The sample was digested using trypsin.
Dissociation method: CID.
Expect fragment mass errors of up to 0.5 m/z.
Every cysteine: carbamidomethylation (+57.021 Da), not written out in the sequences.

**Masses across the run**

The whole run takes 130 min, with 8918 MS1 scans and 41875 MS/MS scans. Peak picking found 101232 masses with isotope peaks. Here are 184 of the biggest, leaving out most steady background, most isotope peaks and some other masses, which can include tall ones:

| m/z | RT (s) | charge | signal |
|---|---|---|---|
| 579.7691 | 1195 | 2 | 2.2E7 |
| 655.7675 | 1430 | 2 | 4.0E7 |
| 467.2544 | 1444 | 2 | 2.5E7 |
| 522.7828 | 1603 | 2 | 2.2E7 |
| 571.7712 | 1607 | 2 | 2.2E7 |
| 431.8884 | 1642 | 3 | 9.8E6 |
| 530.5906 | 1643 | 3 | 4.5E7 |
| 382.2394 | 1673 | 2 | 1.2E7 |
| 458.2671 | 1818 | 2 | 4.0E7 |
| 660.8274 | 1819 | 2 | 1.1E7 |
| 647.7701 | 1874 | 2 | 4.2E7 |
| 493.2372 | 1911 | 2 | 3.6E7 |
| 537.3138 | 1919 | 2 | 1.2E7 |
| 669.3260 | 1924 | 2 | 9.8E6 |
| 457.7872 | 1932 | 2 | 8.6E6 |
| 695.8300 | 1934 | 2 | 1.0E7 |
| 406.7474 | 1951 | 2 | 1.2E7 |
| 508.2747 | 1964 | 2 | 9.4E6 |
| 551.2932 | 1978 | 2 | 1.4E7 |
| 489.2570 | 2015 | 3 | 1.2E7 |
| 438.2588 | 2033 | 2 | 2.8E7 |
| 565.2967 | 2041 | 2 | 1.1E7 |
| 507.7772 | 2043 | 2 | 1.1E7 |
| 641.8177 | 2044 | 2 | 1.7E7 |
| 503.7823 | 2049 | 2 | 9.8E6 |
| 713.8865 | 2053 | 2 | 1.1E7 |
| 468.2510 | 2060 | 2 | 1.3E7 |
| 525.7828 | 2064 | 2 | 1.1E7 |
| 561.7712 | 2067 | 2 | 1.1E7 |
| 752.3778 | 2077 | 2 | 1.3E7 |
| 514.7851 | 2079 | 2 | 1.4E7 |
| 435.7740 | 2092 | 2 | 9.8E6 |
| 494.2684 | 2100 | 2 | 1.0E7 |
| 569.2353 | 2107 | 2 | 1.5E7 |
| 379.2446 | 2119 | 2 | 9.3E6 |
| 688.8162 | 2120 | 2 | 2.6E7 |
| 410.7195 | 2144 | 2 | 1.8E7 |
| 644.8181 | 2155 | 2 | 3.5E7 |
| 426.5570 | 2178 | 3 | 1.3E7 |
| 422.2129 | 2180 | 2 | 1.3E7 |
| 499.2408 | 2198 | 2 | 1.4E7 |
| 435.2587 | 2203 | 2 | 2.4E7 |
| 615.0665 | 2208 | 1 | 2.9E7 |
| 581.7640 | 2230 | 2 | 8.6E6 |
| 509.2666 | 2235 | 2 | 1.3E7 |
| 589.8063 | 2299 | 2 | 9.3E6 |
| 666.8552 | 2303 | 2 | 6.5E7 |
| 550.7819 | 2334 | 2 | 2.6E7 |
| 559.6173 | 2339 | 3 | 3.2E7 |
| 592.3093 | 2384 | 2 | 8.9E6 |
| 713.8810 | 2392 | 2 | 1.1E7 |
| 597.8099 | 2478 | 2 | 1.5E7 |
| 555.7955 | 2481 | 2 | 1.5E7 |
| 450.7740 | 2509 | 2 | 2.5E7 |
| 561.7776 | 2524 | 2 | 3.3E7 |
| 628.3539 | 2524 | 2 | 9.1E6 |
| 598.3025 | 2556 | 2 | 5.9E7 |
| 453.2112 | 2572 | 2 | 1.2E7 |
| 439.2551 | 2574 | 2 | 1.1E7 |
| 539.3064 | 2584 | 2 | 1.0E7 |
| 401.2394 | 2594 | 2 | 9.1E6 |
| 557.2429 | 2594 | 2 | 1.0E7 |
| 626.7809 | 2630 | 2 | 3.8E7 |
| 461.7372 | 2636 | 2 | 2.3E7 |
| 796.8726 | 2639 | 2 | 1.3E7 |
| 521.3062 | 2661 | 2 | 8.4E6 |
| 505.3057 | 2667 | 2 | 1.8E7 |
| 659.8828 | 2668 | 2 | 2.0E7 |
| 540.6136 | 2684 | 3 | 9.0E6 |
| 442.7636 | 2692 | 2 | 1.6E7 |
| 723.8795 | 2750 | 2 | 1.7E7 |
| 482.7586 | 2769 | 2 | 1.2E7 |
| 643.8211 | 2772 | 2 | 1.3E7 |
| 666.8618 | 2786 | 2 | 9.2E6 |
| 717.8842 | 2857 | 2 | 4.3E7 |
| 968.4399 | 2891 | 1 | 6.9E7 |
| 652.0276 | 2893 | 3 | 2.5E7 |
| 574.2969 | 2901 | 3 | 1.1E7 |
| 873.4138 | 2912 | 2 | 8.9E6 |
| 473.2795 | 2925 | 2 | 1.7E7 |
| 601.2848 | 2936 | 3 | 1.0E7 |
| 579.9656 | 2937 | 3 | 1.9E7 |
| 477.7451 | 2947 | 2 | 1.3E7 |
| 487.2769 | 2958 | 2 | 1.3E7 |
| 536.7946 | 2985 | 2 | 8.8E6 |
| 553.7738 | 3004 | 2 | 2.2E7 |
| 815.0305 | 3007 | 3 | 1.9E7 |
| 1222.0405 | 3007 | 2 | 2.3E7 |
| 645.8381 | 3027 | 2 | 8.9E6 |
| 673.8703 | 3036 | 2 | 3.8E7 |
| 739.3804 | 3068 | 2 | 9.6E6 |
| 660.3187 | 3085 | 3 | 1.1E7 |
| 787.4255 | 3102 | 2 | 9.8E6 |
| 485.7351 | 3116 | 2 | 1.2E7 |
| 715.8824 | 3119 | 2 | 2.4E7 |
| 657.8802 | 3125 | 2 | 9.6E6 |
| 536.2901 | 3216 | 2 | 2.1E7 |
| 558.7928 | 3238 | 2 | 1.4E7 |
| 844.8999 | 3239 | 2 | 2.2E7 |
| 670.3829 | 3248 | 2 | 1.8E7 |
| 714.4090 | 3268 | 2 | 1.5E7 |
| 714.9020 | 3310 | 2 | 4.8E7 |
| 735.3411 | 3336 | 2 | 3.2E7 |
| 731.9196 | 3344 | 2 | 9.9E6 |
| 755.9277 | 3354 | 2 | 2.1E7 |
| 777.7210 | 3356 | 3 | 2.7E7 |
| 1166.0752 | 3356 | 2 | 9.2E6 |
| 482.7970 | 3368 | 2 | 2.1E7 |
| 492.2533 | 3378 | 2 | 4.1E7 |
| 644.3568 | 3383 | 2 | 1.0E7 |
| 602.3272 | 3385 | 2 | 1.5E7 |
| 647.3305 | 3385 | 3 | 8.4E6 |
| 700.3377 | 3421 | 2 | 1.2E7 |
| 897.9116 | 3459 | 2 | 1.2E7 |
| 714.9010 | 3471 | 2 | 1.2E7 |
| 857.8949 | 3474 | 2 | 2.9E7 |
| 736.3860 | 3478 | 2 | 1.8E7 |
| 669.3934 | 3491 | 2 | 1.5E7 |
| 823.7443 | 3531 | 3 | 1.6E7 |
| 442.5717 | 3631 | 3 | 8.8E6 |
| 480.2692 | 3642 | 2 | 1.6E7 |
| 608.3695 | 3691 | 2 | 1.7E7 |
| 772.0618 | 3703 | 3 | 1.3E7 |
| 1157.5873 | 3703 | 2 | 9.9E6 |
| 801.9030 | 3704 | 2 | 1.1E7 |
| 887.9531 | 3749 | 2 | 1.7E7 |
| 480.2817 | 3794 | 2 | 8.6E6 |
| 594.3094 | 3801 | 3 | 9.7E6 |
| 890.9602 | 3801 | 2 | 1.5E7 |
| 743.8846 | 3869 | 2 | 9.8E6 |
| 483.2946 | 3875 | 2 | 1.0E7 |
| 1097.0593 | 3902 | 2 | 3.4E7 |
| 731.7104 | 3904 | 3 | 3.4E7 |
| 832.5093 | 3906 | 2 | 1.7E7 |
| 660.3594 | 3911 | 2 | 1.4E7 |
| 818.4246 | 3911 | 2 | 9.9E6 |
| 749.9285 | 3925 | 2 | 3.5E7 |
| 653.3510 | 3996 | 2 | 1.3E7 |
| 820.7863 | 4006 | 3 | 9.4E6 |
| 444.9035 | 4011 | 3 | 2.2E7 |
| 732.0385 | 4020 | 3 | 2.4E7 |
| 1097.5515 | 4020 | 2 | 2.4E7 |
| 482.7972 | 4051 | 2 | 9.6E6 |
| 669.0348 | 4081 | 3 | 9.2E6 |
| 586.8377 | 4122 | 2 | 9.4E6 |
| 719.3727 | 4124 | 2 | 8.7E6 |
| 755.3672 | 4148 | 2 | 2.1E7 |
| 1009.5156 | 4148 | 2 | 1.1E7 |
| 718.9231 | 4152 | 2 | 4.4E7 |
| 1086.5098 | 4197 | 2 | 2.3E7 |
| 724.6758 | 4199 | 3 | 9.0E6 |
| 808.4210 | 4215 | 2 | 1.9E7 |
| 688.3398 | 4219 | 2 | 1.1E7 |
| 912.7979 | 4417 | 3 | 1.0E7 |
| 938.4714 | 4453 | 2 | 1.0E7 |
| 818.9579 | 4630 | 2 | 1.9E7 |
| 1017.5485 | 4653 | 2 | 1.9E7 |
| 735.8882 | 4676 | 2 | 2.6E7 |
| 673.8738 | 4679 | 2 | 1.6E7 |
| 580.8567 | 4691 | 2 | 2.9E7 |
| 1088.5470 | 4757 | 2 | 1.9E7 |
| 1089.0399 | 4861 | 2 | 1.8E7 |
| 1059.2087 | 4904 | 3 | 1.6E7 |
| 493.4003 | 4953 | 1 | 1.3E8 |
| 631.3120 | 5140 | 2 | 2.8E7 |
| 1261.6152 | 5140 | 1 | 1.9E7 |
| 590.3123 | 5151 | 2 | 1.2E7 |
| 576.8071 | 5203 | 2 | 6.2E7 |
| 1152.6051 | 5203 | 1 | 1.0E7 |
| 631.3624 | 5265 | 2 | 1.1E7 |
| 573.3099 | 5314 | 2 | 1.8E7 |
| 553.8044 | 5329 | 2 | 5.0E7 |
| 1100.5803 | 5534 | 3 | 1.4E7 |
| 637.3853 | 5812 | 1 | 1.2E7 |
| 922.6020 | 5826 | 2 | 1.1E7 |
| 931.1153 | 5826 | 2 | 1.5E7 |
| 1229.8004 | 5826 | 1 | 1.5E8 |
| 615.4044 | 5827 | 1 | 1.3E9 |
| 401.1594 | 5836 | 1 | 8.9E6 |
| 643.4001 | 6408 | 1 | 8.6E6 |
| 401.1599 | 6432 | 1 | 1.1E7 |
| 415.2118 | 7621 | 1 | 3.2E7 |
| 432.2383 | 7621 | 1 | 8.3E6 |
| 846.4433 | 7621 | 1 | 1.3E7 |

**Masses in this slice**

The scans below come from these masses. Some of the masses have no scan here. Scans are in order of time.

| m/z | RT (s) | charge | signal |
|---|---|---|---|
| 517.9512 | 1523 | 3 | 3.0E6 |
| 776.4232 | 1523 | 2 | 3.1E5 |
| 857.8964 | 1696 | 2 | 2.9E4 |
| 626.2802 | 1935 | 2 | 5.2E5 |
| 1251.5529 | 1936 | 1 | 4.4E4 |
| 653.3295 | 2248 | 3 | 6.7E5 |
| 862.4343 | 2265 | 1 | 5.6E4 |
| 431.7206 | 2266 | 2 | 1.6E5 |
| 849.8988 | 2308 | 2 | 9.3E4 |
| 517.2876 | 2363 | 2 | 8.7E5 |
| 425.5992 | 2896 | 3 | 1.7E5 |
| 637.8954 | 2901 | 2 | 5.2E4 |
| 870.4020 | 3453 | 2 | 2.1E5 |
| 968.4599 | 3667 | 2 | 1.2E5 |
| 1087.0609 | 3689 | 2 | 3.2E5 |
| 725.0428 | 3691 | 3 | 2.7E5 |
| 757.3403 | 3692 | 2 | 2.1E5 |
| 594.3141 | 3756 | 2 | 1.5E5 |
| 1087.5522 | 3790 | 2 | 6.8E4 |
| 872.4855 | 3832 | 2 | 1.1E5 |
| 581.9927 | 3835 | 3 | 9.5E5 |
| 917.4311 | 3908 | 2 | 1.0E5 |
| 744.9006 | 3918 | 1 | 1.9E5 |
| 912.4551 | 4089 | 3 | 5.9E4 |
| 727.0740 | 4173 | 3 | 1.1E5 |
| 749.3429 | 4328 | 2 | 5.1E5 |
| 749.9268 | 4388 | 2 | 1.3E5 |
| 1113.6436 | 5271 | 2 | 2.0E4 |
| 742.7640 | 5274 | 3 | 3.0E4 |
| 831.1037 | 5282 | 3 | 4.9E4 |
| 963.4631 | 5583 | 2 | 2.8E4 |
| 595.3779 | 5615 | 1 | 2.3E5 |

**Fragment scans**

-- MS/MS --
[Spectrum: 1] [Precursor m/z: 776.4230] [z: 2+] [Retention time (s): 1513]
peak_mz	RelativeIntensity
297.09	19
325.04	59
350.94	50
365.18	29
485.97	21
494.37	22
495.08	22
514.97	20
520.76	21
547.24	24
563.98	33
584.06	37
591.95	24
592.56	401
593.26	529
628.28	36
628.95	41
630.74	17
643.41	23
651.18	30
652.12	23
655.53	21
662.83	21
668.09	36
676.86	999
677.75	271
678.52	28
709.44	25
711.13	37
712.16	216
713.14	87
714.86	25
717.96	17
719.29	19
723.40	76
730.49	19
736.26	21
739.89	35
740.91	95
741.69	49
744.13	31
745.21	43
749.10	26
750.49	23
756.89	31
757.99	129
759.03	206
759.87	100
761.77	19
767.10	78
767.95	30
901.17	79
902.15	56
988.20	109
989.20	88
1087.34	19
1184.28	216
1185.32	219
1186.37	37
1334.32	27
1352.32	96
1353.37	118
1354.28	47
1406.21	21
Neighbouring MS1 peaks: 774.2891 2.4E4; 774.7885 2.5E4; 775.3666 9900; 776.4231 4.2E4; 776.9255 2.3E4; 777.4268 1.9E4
Candidates:
  AKPAPVSPTNEELAK - 99%
Peak labels: y8 at 901.17, y9 at 988.20, y10 at 1087.34, y11 at 1184.28, y11^2 at 593.26, y12^2 at 628.28, y13 at 1352.32, y13^2 at 676.86, y14^2 at 740.91, b6 at 563.98, b7 at 651.18, b4-NH3 at 350.94, y8 M+1 at 902.15, y9 M+1 at 989.20

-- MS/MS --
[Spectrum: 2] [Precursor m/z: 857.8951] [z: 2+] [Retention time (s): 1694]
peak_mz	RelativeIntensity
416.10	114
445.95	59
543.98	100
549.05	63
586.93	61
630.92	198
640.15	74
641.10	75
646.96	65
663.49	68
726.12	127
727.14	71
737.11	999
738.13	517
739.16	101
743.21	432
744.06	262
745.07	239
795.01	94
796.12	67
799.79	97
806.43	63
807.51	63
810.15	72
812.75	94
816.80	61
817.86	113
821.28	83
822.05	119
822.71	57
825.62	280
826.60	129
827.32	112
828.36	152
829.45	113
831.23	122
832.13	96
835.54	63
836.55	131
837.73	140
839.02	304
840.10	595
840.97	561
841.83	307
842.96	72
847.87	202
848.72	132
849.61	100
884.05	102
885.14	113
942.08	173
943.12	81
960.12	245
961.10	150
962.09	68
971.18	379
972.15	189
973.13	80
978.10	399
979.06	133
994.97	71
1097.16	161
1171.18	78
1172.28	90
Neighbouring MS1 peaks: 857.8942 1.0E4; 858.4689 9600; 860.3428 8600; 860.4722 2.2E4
Candidates:
  VDEAETVSM(+15.99)PPPPSDK - 90%
Peak labels: y4 at 445.95, y6 at 640.15, y7 at 737.11, y8 at 884.05, y9 at 971.18, y11 at 1171.18, b5 at 543.98, b8 at 831.23, b9 at 978.10, b11 at 1172.28, b7-H2O at 726.12, b9-H2O at 960.12, b7-H2O M+1 at 727.14, y7 M+1 at 738.13, b9-H2O M+1 at 961.10, y9 M+1 at 972.15, b9 M+1 at 979.06

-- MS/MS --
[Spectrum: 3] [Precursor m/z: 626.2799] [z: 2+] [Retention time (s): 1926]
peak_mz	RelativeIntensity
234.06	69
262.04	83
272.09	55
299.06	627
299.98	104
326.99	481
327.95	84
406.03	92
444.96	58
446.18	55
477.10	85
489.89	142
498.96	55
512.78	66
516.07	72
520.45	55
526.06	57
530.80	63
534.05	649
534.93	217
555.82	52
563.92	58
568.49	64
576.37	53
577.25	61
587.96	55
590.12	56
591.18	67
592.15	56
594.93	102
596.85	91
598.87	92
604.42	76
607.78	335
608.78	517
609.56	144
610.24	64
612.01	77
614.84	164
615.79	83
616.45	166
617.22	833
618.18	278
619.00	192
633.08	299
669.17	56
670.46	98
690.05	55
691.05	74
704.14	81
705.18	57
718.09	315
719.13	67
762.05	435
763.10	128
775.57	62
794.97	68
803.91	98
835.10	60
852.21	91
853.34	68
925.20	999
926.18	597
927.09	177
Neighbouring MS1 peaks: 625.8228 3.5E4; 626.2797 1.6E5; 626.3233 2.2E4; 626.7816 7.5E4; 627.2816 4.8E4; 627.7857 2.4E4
Candidates:
  YYYEVGAGDSK - 99%
Peak labels: y2 at 234.06, y4 at 406.03, y5 at 477.10, y6 at 534.05, y7 at 633.08, y8 at 762.05, y9 at 925.20, b2 at 326.99, b3 at 489.89, b4 at 619.00, b5 at 718.09, y6-H2O at 516.07, a2 at 299.06, precursor-H2O^2 at 617.22, y6 M+1 at 534.93, b5 M+1 at 719.13, y8 M+1 at 763.10, y9 M+1 at 926.18

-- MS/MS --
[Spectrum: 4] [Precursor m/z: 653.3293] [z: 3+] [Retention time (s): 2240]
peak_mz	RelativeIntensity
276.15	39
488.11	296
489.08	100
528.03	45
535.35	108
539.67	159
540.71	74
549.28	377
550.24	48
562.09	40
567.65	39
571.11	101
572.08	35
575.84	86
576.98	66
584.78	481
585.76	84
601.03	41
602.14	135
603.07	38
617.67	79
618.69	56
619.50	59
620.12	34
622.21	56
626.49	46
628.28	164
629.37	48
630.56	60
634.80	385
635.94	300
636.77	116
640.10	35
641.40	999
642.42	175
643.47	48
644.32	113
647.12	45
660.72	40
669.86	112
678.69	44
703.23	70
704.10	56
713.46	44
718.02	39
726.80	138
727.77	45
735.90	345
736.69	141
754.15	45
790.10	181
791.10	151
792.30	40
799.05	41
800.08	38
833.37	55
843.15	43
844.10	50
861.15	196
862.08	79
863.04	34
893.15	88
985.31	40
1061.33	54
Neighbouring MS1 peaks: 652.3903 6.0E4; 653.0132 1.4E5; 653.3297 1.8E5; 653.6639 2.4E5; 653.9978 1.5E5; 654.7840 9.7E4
Candidates:
  YASQHLVANIASTNPDTR - 99%
Peak labels: y2 at 276.15, y4 at 488.11, y5 at 602.14, y6 at 703.23, y7 at 790.10, y8 at 861.15, b10^2 at 549.28, b11^2 at 584.78, b12^2 at 628.28, b13^2 at 678.69, b14^2 at 735.90, y11-H2O^2 at 571.11, b11-H2O^2 at 575.84, b13-H2O^2 at 669.86, b14-H2O^2 at 726.80, y4 M+1 at 489.08, y5 M+1 at 603.07, y8 M+1 at 862.08

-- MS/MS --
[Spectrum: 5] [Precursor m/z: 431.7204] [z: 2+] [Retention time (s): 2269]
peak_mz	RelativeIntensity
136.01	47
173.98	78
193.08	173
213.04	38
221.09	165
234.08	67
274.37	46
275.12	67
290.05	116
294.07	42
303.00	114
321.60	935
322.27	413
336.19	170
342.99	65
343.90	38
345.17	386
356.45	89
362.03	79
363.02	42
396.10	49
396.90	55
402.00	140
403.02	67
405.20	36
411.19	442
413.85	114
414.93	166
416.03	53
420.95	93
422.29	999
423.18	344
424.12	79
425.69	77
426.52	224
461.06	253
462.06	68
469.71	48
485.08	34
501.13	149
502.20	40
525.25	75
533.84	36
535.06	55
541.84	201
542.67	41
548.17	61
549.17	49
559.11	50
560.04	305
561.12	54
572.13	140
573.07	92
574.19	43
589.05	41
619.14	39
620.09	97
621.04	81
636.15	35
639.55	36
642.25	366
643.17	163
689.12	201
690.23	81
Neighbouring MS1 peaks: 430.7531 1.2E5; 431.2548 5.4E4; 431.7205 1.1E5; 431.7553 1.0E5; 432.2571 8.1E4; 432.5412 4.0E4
Candidates:
  (+42.01)-MEVVQSK - 95%
Peak labels: y2 at 234.08, y3 at 362.03, y4 at 461.06, y5 at 560.04, y6 at 689.12, y6^2 at 345.17, b1 at 173.98, b2 at 303.00, b3 at 402.00, b4 at 501.13, precursor-H2O^2 at 422.29, y4 M+1 at 462.06, b4 M+1 at 502.20, y5 M+1 at 561.12, y6 M+1 at 690.23

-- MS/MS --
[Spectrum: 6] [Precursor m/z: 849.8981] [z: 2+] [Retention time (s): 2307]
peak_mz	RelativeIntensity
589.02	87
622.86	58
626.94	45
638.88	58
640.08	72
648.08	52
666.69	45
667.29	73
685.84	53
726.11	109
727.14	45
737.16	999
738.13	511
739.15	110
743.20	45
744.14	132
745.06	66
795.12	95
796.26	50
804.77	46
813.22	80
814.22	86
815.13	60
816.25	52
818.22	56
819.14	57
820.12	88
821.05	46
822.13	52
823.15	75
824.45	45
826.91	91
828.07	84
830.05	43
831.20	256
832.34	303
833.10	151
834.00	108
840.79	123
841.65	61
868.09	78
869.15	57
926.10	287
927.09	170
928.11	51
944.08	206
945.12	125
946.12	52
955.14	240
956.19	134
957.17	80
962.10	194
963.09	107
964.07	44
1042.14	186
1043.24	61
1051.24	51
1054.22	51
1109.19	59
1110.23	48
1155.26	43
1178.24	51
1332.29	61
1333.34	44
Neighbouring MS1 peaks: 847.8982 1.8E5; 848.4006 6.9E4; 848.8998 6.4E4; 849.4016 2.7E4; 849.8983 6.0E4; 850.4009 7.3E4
Against scan 2, the neutral mass is about 15.99 Da lighter. The peaks in common include that scan's b8, y6 and y7. Moved by the same mass: scan 2's b9 to 962.10, y9 to 955.14.
Candidates:
  VDEAETVSMPPPPSDK - 90%
Peak labels: y6 at 640.08, y7 at 737.16, y9 at 955.14, b7 at 744.14, b8 at 831.20, b9 at 962.10, b7-H2O at 726.11, b8-H2O at 813.22, precursor-H2O^2 at 840.79, y7 M+1 at 738.13, b7 M+1 at 745.06, y9 M+1 at 956.19, b9 M+1 at 963.09

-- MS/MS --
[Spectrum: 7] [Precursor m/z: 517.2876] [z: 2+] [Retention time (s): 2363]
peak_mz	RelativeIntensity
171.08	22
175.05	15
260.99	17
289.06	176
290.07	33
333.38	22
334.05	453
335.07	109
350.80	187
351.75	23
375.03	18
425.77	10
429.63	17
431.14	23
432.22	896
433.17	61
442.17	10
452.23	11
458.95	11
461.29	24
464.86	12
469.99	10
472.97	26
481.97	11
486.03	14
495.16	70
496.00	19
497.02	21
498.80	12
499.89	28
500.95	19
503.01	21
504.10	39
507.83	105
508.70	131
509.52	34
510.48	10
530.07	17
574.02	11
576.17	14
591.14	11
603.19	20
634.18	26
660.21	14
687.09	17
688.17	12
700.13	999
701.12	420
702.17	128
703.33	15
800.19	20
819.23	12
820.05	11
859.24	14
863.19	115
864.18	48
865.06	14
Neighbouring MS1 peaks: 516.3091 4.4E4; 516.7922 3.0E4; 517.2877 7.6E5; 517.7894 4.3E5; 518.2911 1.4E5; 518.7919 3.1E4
Candidates:
  GLYPVETVR - 99%
Peak labels: y4 at 504.10, y6 at 700.13, y6^2 at 350.80, y7 at 863.19, y7^2 at 432.22, b2 at 171.08, b3 at 334.05, b4 at 431.14, precursor-H2O^2 at 507.83, y6 M+1 at 701.12, y7 M+1 at 864.18

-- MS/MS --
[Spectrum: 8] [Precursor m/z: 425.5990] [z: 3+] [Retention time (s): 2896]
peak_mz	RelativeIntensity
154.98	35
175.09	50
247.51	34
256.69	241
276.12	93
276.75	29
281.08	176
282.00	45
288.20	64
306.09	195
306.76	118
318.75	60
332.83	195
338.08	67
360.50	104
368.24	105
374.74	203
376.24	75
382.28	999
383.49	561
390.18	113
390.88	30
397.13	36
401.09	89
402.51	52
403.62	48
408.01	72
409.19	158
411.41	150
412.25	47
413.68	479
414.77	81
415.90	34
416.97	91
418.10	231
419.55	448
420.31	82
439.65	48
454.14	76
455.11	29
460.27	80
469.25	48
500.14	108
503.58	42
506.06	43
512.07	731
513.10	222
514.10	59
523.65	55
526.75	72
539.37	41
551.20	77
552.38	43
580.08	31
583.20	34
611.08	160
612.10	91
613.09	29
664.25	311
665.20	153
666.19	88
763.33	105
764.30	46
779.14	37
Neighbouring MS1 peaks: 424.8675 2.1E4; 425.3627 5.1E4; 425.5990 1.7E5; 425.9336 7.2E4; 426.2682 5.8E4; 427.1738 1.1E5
Candidates:
  KLLVPLVSSYR - 99%
Peak labels: y1 at 175.09, y4 at 512.07, y4^2 at 256.69, y5 at 611.08, y5^2 at 306.09, y7^2 at 411.41, b4 at 454.14, b5 at 551.20, b5^2 at 276.12, b6 at 664.25, b6^2 at 332.83, b7 at 763.33, b7^2 at 382.28, b9^2 at 469.25, precursor-H2O^3 at 419.55, b4 M+1 at 455.11, y4 M+1 at 513.10, b6 M+1 at 665.20, b7 M+1 at 764.30

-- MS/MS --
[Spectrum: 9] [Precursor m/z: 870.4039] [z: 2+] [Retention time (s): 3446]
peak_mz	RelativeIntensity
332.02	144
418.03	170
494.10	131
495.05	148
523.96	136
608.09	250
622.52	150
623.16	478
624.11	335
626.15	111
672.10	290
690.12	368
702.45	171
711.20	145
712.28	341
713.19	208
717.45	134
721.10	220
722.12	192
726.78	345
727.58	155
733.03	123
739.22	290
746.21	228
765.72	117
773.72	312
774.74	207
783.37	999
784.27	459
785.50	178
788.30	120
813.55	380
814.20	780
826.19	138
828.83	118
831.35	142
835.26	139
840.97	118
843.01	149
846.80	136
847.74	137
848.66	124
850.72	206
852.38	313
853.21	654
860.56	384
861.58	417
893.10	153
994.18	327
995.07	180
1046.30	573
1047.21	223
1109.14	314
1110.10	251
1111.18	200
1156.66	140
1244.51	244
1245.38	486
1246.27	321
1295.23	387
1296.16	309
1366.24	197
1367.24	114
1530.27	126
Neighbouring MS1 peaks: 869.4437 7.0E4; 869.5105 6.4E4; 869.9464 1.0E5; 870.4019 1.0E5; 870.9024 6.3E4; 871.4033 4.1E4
Candidates:
  IPYAWDTCSDIVGDK - 90%
Peak labels: y4 at 418.03, y7 at 733.03, y8 at 893.10, y9 at 994.18, y10 at 1109.14, y11 at 1295.23, y12 at 1366.24, y14^2 at 814.20, b6 at 746.21, precursor-H2O^2 at 861.58, y9 M+1 at 995.07, y10 M+1 at 1110.10, y11 M+1 at 1296.16, y12 M+1 at 1367.24

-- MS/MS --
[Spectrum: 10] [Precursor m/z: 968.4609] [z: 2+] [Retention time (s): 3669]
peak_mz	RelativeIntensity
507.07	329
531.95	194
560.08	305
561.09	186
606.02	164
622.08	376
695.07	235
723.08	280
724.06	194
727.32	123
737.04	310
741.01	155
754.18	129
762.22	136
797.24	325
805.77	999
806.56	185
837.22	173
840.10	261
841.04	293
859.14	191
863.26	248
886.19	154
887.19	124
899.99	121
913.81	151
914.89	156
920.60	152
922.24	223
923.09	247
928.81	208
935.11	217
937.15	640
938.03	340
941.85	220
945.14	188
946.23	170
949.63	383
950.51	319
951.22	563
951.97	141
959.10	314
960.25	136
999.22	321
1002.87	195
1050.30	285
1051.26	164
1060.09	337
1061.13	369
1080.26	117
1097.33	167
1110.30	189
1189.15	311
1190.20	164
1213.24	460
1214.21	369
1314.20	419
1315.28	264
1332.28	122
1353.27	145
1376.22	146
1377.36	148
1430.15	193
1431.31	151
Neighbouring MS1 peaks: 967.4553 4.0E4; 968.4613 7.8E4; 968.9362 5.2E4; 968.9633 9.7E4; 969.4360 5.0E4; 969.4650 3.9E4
Candidates:
  (-17.03)-QTIPHYYLTVDTCVDK - 90%
Peak labels: y5 at 622.08, y6 at 737.04, y8 at 937.15, y9 at 1050.30, y10 at 1213.24, y13^2 at 805.77, b5 at 560.08, b6 at 723.08, b7 at 886.19, b8 at 999.22, a5 at 531.95, a6 at 695.07, precursor-H2O^2 at 959.10, y8 M+1 at 938.03, y9 M+1 at 1051.26, y10 M+1 at 1214.21

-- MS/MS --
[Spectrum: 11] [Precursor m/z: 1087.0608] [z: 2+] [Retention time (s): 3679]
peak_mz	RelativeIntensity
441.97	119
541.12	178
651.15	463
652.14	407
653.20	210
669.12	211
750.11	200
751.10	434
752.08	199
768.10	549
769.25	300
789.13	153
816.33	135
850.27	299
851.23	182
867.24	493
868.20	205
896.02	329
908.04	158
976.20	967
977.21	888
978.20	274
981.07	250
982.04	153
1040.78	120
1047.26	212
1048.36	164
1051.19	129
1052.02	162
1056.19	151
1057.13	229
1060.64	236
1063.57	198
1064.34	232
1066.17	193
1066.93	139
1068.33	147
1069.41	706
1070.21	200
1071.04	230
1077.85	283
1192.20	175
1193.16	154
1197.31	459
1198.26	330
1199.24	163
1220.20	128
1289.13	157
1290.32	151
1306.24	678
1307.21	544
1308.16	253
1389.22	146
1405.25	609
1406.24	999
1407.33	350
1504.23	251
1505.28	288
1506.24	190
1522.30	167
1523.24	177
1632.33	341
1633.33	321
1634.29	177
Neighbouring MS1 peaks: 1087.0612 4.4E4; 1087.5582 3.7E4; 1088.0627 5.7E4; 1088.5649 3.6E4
Candidates:
  LVNDVGAVVNTDPEVNNYLK - 90%
Peak labels: y5 at 651.15, y8 at 976.20, y10 at 1192.20, y11 at 1306.24, y12 at 1405.25, y15 at 1632.33, b4 at 441.97, b5 at 541.12, b7 at 669.12, b8 at 768.10, b9 at 867.24, b12 at 1197.31, b15 at 1522.30, b8-NH3 at 751.10, b9-NH3 at 850.27, b11-H2O at 1064.34, y6 or b8-H2O at 750.11, b10 or y18^2 at 981.07, precursor-H2O^2 at 1077.85, b8-NH3 M+1 at 752.08, b8 M+1 at 769.25, b9-NH3 M+1 at 851.23, b9 M+1 at 868.20, y10 M+1 at 1193.16, b12 M+1 at 1198.26, y11 M+1 at 1307.21, b15 M+1 at 1523.24, y15 M+1 at 1633.33

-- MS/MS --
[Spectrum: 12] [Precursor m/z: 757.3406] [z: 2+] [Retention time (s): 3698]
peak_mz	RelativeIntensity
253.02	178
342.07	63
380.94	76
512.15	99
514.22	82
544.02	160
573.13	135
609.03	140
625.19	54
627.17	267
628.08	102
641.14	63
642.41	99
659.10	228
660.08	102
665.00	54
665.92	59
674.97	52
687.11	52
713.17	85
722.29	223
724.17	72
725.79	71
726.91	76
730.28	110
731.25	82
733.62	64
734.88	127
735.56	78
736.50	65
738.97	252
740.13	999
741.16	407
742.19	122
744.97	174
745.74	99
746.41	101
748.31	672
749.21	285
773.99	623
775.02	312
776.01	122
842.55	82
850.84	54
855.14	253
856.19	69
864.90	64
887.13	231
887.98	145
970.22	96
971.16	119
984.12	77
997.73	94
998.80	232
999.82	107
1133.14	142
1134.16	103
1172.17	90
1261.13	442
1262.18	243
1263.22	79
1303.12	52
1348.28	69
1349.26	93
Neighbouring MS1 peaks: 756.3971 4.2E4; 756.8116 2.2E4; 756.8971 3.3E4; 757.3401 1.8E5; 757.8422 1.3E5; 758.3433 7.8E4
Candidates:
  VIEGDLLDDYQSM(+15.99) - 99%
Peak labels: y2 at 253.02, y4 at 544.02, y5 at 659.10, y6 at 773.99, y7 at 887.13, y10 at 1172.17, b3 at 342.07, b5 at 514.22, b6 at 627.17, b7 at 740.13, b8 at 855.14, b9 at 970.22, b10 at 1133.14, b11 at 1261.13, b12 at 1348.28, y5-H2O at 641.14, b6-H2O at 609.03, b7-H2O at 722.29, precursor-H2O^2 at 748.31, b6 M+1 at 628.08, y5 M+1 at 660.08, b7 M+1 at 741.16, y6 M+1 at 775.02, b8 M+1 at 856.19, y7 M+1 at 887.98, b10 M+1 at 1134.16, b11 M+1 at 1262.18

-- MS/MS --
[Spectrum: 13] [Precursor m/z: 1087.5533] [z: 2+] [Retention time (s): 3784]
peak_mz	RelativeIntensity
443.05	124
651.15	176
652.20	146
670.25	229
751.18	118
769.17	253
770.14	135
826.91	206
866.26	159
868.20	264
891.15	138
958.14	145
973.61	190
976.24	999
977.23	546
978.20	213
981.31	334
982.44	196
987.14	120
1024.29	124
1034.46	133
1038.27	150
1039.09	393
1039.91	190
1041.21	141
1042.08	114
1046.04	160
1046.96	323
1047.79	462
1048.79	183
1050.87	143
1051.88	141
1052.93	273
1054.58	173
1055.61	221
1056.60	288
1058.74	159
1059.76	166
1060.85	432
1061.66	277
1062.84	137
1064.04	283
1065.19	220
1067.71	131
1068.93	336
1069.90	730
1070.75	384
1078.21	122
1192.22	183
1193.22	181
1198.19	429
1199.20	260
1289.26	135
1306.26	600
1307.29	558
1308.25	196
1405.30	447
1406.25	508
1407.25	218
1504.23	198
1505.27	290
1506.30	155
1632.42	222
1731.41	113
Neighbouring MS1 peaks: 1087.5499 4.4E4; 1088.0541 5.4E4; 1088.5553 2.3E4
Against scan 11, the neutral mass is about 0.99 Da heavier. Recurring here: scan 11's y5, y8, y10, y11, y12 and y15.
Candidates:
  LVN(+0.98)DVGAVVNTDPEVNNYLK - 85%
Peak labels: y5 at 651.15, y8 at 976.24, y10 at 1192.22, y11 at 1306.26, y12 at 1405.30, y15 at 1632.42, y16 at 1731.41, y16^2 at 866.26, y18^2 at 981.31, b4 at 443.05, b7 at 670.25, b8 at 769.17, b9 at 868.20, b12 at 1198.19, y8-H2O at 958.14, y11-NH3 at 1289.26, b8-H2O at 751.18, precursor-H2O^2 at 1078.21, b8 M+1 at 770.14, y8 M+1 at 977.23, b12 M+1 at 1199.20, y11 M+1 at 1307.29

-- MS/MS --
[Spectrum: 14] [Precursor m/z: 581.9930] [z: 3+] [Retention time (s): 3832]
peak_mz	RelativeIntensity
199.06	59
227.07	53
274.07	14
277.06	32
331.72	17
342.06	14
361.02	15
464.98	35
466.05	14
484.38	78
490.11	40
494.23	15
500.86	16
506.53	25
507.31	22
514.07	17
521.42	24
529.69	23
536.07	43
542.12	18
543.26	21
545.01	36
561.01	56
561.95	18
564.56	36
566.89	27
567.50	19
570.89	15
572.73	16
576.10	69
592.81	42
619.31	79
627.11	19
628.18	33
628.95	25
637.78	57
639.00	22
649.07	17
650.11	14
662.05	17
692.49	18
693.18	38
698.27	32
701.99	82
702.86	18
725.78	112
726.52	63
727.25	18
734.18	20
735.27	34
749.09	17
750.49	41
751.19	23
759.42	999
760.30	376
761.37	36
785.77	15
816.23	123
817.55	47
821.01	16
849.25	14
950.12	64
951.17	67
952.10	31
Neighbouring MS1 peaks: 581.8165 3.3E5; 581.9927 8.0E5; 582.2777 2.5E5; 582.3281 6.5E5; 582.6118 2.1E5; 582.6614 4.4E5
Candidates:
  LLDQTSVTHLFQITK - 99%
Peak labels: y11^2 at 637.78, y12^2 at 701.99, y13^2 at 759.42, y14^2 at 816.23, b2 at 227.07

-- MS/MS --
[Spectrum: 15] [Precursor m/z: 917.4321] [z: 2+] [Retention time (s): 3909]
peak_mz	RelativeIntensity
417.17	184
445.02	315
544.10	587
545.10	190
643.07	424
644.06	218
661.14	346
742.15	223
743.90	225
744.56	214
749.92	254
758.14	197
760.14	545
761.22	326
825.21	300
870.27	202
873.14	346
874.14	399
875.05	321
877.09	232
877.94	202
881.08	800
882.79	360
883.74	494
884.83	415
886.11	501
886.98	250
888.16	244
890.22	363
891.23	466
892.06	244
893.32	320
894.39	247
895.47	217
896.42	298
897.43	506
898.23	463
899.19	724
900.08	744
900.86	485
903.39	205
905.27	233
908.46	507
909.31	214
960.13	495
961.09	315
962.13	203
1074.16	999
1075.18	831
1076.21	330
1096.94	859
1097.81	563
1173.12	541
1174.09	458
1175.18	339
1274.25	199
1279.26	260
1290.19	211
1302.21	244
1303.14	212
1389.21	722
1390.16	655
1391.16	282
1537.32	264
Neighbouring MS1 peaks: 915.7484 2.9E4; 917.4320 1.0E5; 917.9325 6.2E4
Candidates:
  SPLFSEVNSDDVSYFK - 99%
Peak labels: y4 at 544.10, y5 at 643.07, y6 at 758.14, y7 at 873.14, y8 at 960.13, y9 at 1074.16, y11 at 1302.21, y12 at 1389.21, y14^2 at 825.21, b4 at 445.02, b6 at 661.14, b7 at 760.14, b8 at 874.14, b12 at 1290.19, b7-H2O at 742.15, precursor-H2O^2 at 908.46, y4 M+1 at 545.10, y5 M+1 at 644.06, b7 M+1 at 761.22, y8 M+1 at 961.09, y9 M+1 at 1075.18, y11 M+1 at 1303.14, y12 M+1 at 1390.16

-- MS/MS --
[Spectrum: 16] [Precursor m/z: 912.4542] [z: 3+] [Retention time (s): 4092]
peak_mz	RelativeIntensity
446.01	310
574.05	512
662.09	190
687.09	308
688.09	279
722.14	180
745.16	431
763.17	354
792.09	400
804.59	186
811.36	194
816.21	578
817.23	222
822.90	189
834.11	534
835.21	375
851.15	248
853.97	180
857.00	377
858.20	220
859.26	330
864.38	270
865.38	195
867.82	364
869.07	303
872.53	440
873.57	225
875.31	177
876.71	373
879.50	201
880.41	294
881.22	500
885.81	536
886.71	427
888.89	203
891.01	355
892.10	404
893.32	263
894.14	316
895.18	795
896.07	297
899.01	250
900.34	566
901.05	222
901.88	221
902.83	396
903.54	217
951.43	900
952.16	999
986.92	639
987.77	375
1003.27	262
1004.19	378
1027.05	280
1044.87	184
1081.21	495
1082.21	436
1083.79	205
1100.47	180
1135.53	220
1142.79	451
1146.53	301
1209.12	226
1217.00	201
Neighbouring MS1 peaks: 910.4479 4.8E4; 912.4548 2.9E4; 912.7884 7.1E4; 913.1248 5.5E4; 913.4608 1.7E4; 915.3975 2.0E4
Candidates:
  SGTGSFLLAPTNQEDTITSQLQN(+0.98)GVR - 80%
Peak labels: y4 at 446.01, y5 at 574.05, y6 at 687.09, y9 at 1003.27, y16^2 at 902.83, y17^2 at 951.43, y18^2 at 986.92, y20^2 at 1100.47, y22^2 at 1217.00, b8 at 763.17, b9 at 834.11, b12 at 1146.53, b21^2 at 1081.21

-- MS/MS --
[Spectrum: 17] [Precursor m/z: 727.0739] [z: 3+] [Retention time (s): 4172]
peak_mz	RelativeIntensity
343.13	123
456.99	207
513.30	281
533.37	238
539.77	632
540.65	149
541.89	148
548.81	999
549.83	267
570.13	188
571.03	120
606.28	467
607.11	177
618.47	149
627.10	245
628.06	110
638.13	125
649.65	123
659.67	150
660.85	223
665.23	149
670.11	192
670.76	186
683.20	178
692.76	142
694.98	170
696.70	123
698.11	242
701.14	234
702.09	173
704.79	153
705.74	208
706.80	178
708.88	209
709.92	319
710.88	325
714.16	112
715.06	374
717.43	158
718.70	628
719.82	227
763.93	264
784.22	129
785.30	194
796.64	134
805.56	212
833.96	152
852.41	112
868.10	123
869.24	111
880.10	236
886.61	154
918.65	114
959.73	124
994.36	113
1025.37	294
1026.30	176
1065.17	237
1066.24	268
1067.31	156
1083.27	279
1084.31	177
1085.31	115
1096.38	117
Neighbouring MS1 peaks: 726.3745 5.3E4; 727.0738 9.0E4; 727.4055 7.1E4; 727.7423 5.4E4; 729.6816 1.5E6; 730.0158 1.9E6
Candidates:
  AVFMVHLATIPITGTGINPAR - 75%
Peak labels: y4 at 456.99, y5 at 570.13, y6 at 627.10, y8 at 785.30, y11 at 1096.38, y11^2 at 548.81, b10 at 1083.27, b16^2 at 805.56, y11-H2O^2 at 539.77, y3 or b6^2 at 343.13, y6 M+1 at 628.06, b10 M+1 at 1084.31

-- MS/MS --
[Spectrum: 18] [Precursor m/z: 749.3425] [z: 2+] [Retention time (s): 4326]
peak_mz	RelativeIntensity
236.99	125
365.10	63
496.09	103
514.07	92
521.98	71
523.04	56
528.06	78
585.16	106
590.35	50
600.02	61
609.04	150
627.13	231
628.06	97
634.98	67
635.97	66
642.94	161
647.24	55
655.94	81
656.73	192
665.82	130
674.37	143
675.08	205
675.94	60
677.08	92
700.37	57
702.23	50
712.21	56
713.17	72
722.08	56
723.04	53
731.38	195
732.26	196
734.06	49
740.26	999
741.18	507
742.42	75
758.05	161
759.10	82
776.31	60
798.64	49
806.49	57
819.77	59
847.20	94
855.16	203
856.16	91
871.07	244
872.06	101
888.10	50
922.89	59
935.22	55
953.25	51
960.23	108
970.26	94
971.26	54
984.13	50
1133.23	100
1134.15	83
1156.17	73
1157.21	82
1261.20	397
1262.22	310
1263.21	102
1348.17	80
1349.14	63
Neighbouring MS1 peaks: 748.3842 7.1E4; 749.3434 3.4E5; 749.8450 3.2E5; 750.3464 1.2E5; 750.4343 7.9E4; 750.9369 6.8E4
Relative to scan 12, this peptide measures about 16.00 Da lighter. The peaks in common include scan 12's b5, b6, b8, b9, b10, b11 and b12. Shifted by that mass: scan 12's y2 to 236.99, y4 to 528.06, y5 to 642.94, y6 to 758.05, y7 to 871.07.
Candidates:
  VIEGDLLDDYQSM - 99%
Peak labels: y2 at 236.99, y3 at 365.10, y4 at 528.06, y5 at 642.94, y6 at 758.05, y7 at 871.07, y8 at 984.13, y10 at 1156.17, b5 at 514.07, b6 at 627.13, b8 at 855.16, b9 at 970.26, b10 at 1133.23, b11 at 1261.20, b12 at 1348.17, b5-H2O at 496.09, b6-H2O at 609.04, b7-H2O at 722.08, a7 at 712.21, b6 M+1 at 628.06, y6 M+1 at 759.10, b8 M+1 at 856.16, y7 M+1 at 872.06, b9 M+1 at 971.26, b10 M+1 at 1134.15, b11 M+1 at 1262.22, b12 M+1 at 1349.14

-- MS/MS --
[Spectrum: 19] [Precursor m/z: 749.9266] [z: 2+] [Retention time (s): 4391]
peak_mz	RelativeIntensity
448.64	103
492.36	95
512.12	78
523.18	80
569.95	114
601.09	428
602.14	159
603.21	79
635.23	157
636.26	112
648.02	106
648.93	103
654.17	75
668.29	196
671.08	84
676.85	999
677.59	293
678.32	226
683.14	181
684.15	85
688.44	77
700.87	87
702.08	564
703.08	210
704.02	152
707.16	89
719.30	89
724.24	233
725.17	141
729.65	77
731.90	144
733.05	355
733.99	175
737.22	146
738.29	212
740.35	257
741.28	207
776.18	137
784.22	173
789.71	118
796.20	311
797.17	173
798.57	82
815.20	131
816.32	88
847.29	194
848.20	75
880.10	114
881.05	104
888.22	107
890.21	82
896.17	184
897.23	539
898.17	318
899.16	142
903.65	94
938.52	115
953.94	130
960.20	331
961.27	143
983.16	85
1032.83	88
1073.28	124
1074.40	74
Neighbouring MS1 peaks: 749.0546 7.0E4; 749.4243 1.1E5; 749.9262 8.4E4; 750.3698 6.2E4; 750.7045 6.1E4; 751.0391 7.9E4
Candidates:
  LIDLDLLTPEEVK as its M+1 isotope - 35%
Peak labels: y5 at 601.09, y6 at 702.08, y7 at 815.20, b6 at 683.14, b7 at 796.20, b8 at 897.23, precursor-H2O^2 at 740.35, y5 M+1 at 602.14, y6 M+1 at 703.08, y7 M+1 at 816.32, b8 M+1 at 898.17

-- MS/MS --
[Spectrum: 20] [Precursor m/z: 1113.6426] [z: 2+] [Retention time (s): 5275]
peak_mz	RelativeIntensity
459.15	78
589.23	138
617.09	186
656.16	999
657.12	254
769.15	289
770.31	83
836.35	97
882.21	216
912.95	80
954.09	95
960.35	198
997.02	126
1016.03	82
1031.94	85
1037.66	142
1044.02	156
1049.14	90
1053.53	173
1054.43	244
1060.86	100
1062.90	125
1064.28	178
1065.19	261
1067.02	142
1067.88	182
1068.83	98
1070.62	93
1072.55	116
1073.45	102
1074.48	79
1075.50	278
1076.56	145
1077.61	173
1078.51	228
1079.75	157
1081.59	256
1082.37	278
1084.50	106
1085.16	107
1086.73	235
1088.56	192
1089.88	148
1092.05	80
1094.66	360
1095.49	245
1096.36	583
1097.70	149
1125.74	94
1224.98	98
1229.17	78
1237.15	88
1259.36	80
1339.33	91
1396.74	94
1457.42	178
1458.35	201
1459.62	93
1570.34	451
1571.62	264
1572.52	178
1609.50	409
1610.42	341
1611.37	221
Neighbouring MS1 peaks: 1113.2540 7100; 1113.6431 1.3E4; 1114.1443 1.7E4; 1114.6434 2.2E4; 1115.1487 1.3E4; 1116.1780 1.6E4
Candidates: unassigned

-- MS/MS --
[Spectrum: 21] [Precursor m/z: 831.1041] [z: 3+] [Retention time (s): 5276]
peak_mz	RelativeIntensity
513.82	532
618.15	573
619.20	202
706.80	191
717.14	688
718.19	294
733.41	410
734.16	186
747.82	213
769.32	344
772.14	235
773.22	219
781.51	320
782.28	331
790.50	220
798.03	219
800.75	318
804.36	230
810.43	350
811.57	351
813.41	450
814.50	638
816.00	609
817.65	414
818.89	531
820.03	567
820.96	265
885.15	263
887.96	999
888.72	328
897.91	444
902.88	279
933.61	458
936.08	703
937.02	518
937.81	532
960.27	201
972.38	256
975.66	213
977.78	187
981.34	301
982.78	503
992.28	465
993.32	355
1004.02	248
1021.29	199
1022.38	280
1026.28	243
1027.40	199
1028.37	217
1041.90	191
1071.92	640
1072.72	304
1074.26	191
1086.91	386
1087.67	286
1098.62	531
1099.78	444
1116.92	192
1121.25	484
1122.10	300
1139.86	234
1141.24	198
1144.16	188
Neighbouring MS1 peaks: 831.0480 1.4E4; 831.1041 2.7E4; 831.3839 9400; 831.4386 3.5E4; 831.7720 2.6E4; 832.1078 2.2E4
Candidates:
  SYVSAITDELRDDPLVVSVLDGK - 99%
Peak labels: y6 at 618.15, y7 at 717.14, y10 at 1026.28, y11 at 1141.24, y13^2 at 706.80, y16^2 at 885.15, y17^2 at 936.08, y18^2 at 992.28, y19^2 at 1028.37, y20^2 at 1071.92, y21^2 at 1121.25, y21^3 at 747.82, b13^2 at 733.41, b14^2 at 781.51, b16^2 at 887.96, b17^2 at 937.81, b20^2 at 1086.91, b19-H2O^2 at 1021.29, y6 M+1 at 619.20, y7 M+1 at 718.19, y10 M+1 at 1027.40

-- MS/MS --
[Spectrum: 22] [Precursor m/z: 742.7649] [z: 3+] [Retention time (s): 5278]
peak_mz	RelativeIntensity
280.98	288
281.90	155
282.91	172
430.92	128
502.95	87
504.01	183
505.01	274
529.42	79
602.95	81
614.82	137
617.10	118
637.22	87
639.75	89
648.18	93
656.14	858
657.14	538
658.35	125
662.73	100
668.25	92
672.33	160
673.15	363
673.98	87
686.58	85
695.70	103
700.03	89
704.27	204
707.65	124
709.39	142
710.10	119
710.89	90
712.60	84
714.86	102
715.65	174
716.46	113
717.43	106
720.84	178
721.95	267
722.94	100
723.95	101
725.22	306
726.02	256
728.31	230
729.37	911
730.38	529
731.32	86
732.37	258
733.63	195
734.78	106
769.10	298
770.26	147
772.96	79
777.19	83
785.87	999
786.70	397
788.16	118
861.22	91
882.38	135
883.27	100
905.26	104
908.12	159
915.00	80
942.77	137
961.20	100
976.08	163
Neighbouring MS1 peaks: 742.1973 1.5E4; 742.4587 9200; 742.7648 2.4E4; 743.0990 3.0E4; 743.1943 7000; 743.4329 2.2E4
Candidates:
  LYGGLLPSSTLEILIPANAVGK - 65%
Peak labels: y7 at 656.14, y8 at 769.10, y9 at 882.38, b5 at 504.01, b6 at 617.10, b13^2 at 673.15, b14^2 at 729.37, b15^2 at 785.87, y8 M+1 at 770.26

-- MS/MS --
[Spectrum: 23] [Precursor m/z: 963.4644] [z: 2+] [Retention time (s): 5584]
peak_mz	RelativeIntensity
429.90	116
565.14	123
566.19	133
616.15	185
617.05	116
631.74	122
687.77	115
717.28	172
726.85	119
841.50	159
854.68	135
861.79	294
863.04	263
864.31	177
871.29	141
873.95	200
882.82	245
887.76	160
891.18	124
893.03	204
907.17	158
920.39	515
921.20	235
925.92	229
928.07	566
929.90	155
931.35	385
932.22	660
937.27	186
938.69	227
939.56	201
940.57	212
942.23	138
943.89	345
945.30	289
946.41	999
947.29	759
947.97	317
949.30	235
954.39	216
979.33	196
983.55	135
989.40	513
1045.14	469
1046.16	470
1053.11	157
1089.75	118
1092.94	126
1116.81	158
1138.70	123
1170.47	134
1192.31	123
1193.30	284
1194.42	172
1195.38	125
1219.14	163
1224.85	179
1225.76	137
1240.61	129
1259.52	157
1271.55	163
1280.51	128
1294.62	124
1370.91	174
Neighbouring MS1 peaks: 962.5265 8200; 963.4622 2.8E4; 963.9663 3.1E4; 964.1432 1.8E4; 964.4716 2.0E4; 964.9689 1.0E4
Candidates:
  EDLNDFFGGPAFLAWAR - 65%
Peak labels: y5 at 616.15, y8 at 931.35, y10 at 1045.14, y11 at 1192.31, y15^2 at 841.50, b6-NH3 at 717.28, b7-NH3 at 864.31, b8-H2O at 920.39, precursor-H2O^2 at 954.39

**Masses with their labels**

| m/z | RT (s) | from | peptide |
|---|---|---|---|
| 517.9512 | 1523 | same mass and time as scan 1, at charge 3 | AKPAPVSPTNEELAK |
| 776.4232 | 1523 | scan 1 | AKPAPVSPTNEELAK |
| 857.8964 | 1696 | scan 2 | VDEAETVSM(+15.99)PPPPSDK |
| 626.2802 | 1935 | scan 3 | YYYEVGAGDSK |
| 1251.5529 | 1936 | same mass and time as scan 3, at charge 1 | YYYEVGAGDSK |
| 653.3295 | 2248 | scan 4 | YASQHLVANIASTNPDTR |
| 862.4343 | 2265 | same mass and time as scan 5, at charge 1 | (+42.01)-MEVVQSK |
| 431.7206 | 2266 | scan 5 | (+42.01)-MEVVQSK |
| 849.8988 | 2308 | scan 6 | VDEAETVSMPPPPSDK |
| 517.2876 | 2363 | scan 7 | GLYPVETVR |
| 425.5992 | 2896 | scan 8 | KLLVPLVSSYR |
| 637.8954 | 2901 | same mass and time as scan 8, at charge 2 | KLLVPLVSSYR |
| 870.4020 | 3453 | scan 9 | IPYAWDTCSDIVGDK |
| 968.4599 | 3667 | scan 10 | (-17.03)-QTIPHYYLTVDTCVDK |
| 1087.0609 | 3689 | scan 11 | LVNDVGAVVNTDPEVNNYLK |
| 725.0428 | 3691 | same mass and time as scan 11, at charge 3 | LVNDVGAVVNTDPEVNNYLK |
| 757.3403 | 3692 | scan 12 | VIEGDLLDDYQSM(+15.99) |
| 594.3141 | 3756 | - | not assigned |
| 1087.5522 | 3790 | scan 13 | LVN(+0.98)DVGAVVNTDPEVNNYLK |
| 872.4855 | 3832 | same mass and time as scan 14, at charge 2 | LLDQTSVTHLFQITK |
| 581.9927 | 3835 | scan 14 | LLDQTSVTHLFQITK |
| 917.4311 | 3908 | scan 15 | SPLFSEVNSDDVSYFK |
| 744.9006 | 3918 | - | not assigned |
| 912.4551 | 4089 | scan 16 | SGTGSFLLAPTNQEDTITSQLQN(+0.98)GVR (uncertain) |
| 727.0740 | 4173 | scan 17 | AVFMVHLATIPITGTGINPAR (uncertain) |
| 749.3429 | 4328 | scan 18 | VIEGDLLDDYQSM |
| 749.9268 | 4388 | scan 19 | LIDLDLLTPEEVK as its M+1 isotope (only a guess) |
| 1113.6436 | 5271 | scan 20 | not assigned |
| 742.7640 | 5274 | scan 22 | LYGGLLPSSTLEILIPANAVGK (uncertain) |
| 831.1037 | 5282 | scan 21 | SYVSAITDELRDDPLVVSVLDGK |
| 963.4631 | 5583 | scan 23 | EDLNDFFGGPAFLAWAR (uncertain) |
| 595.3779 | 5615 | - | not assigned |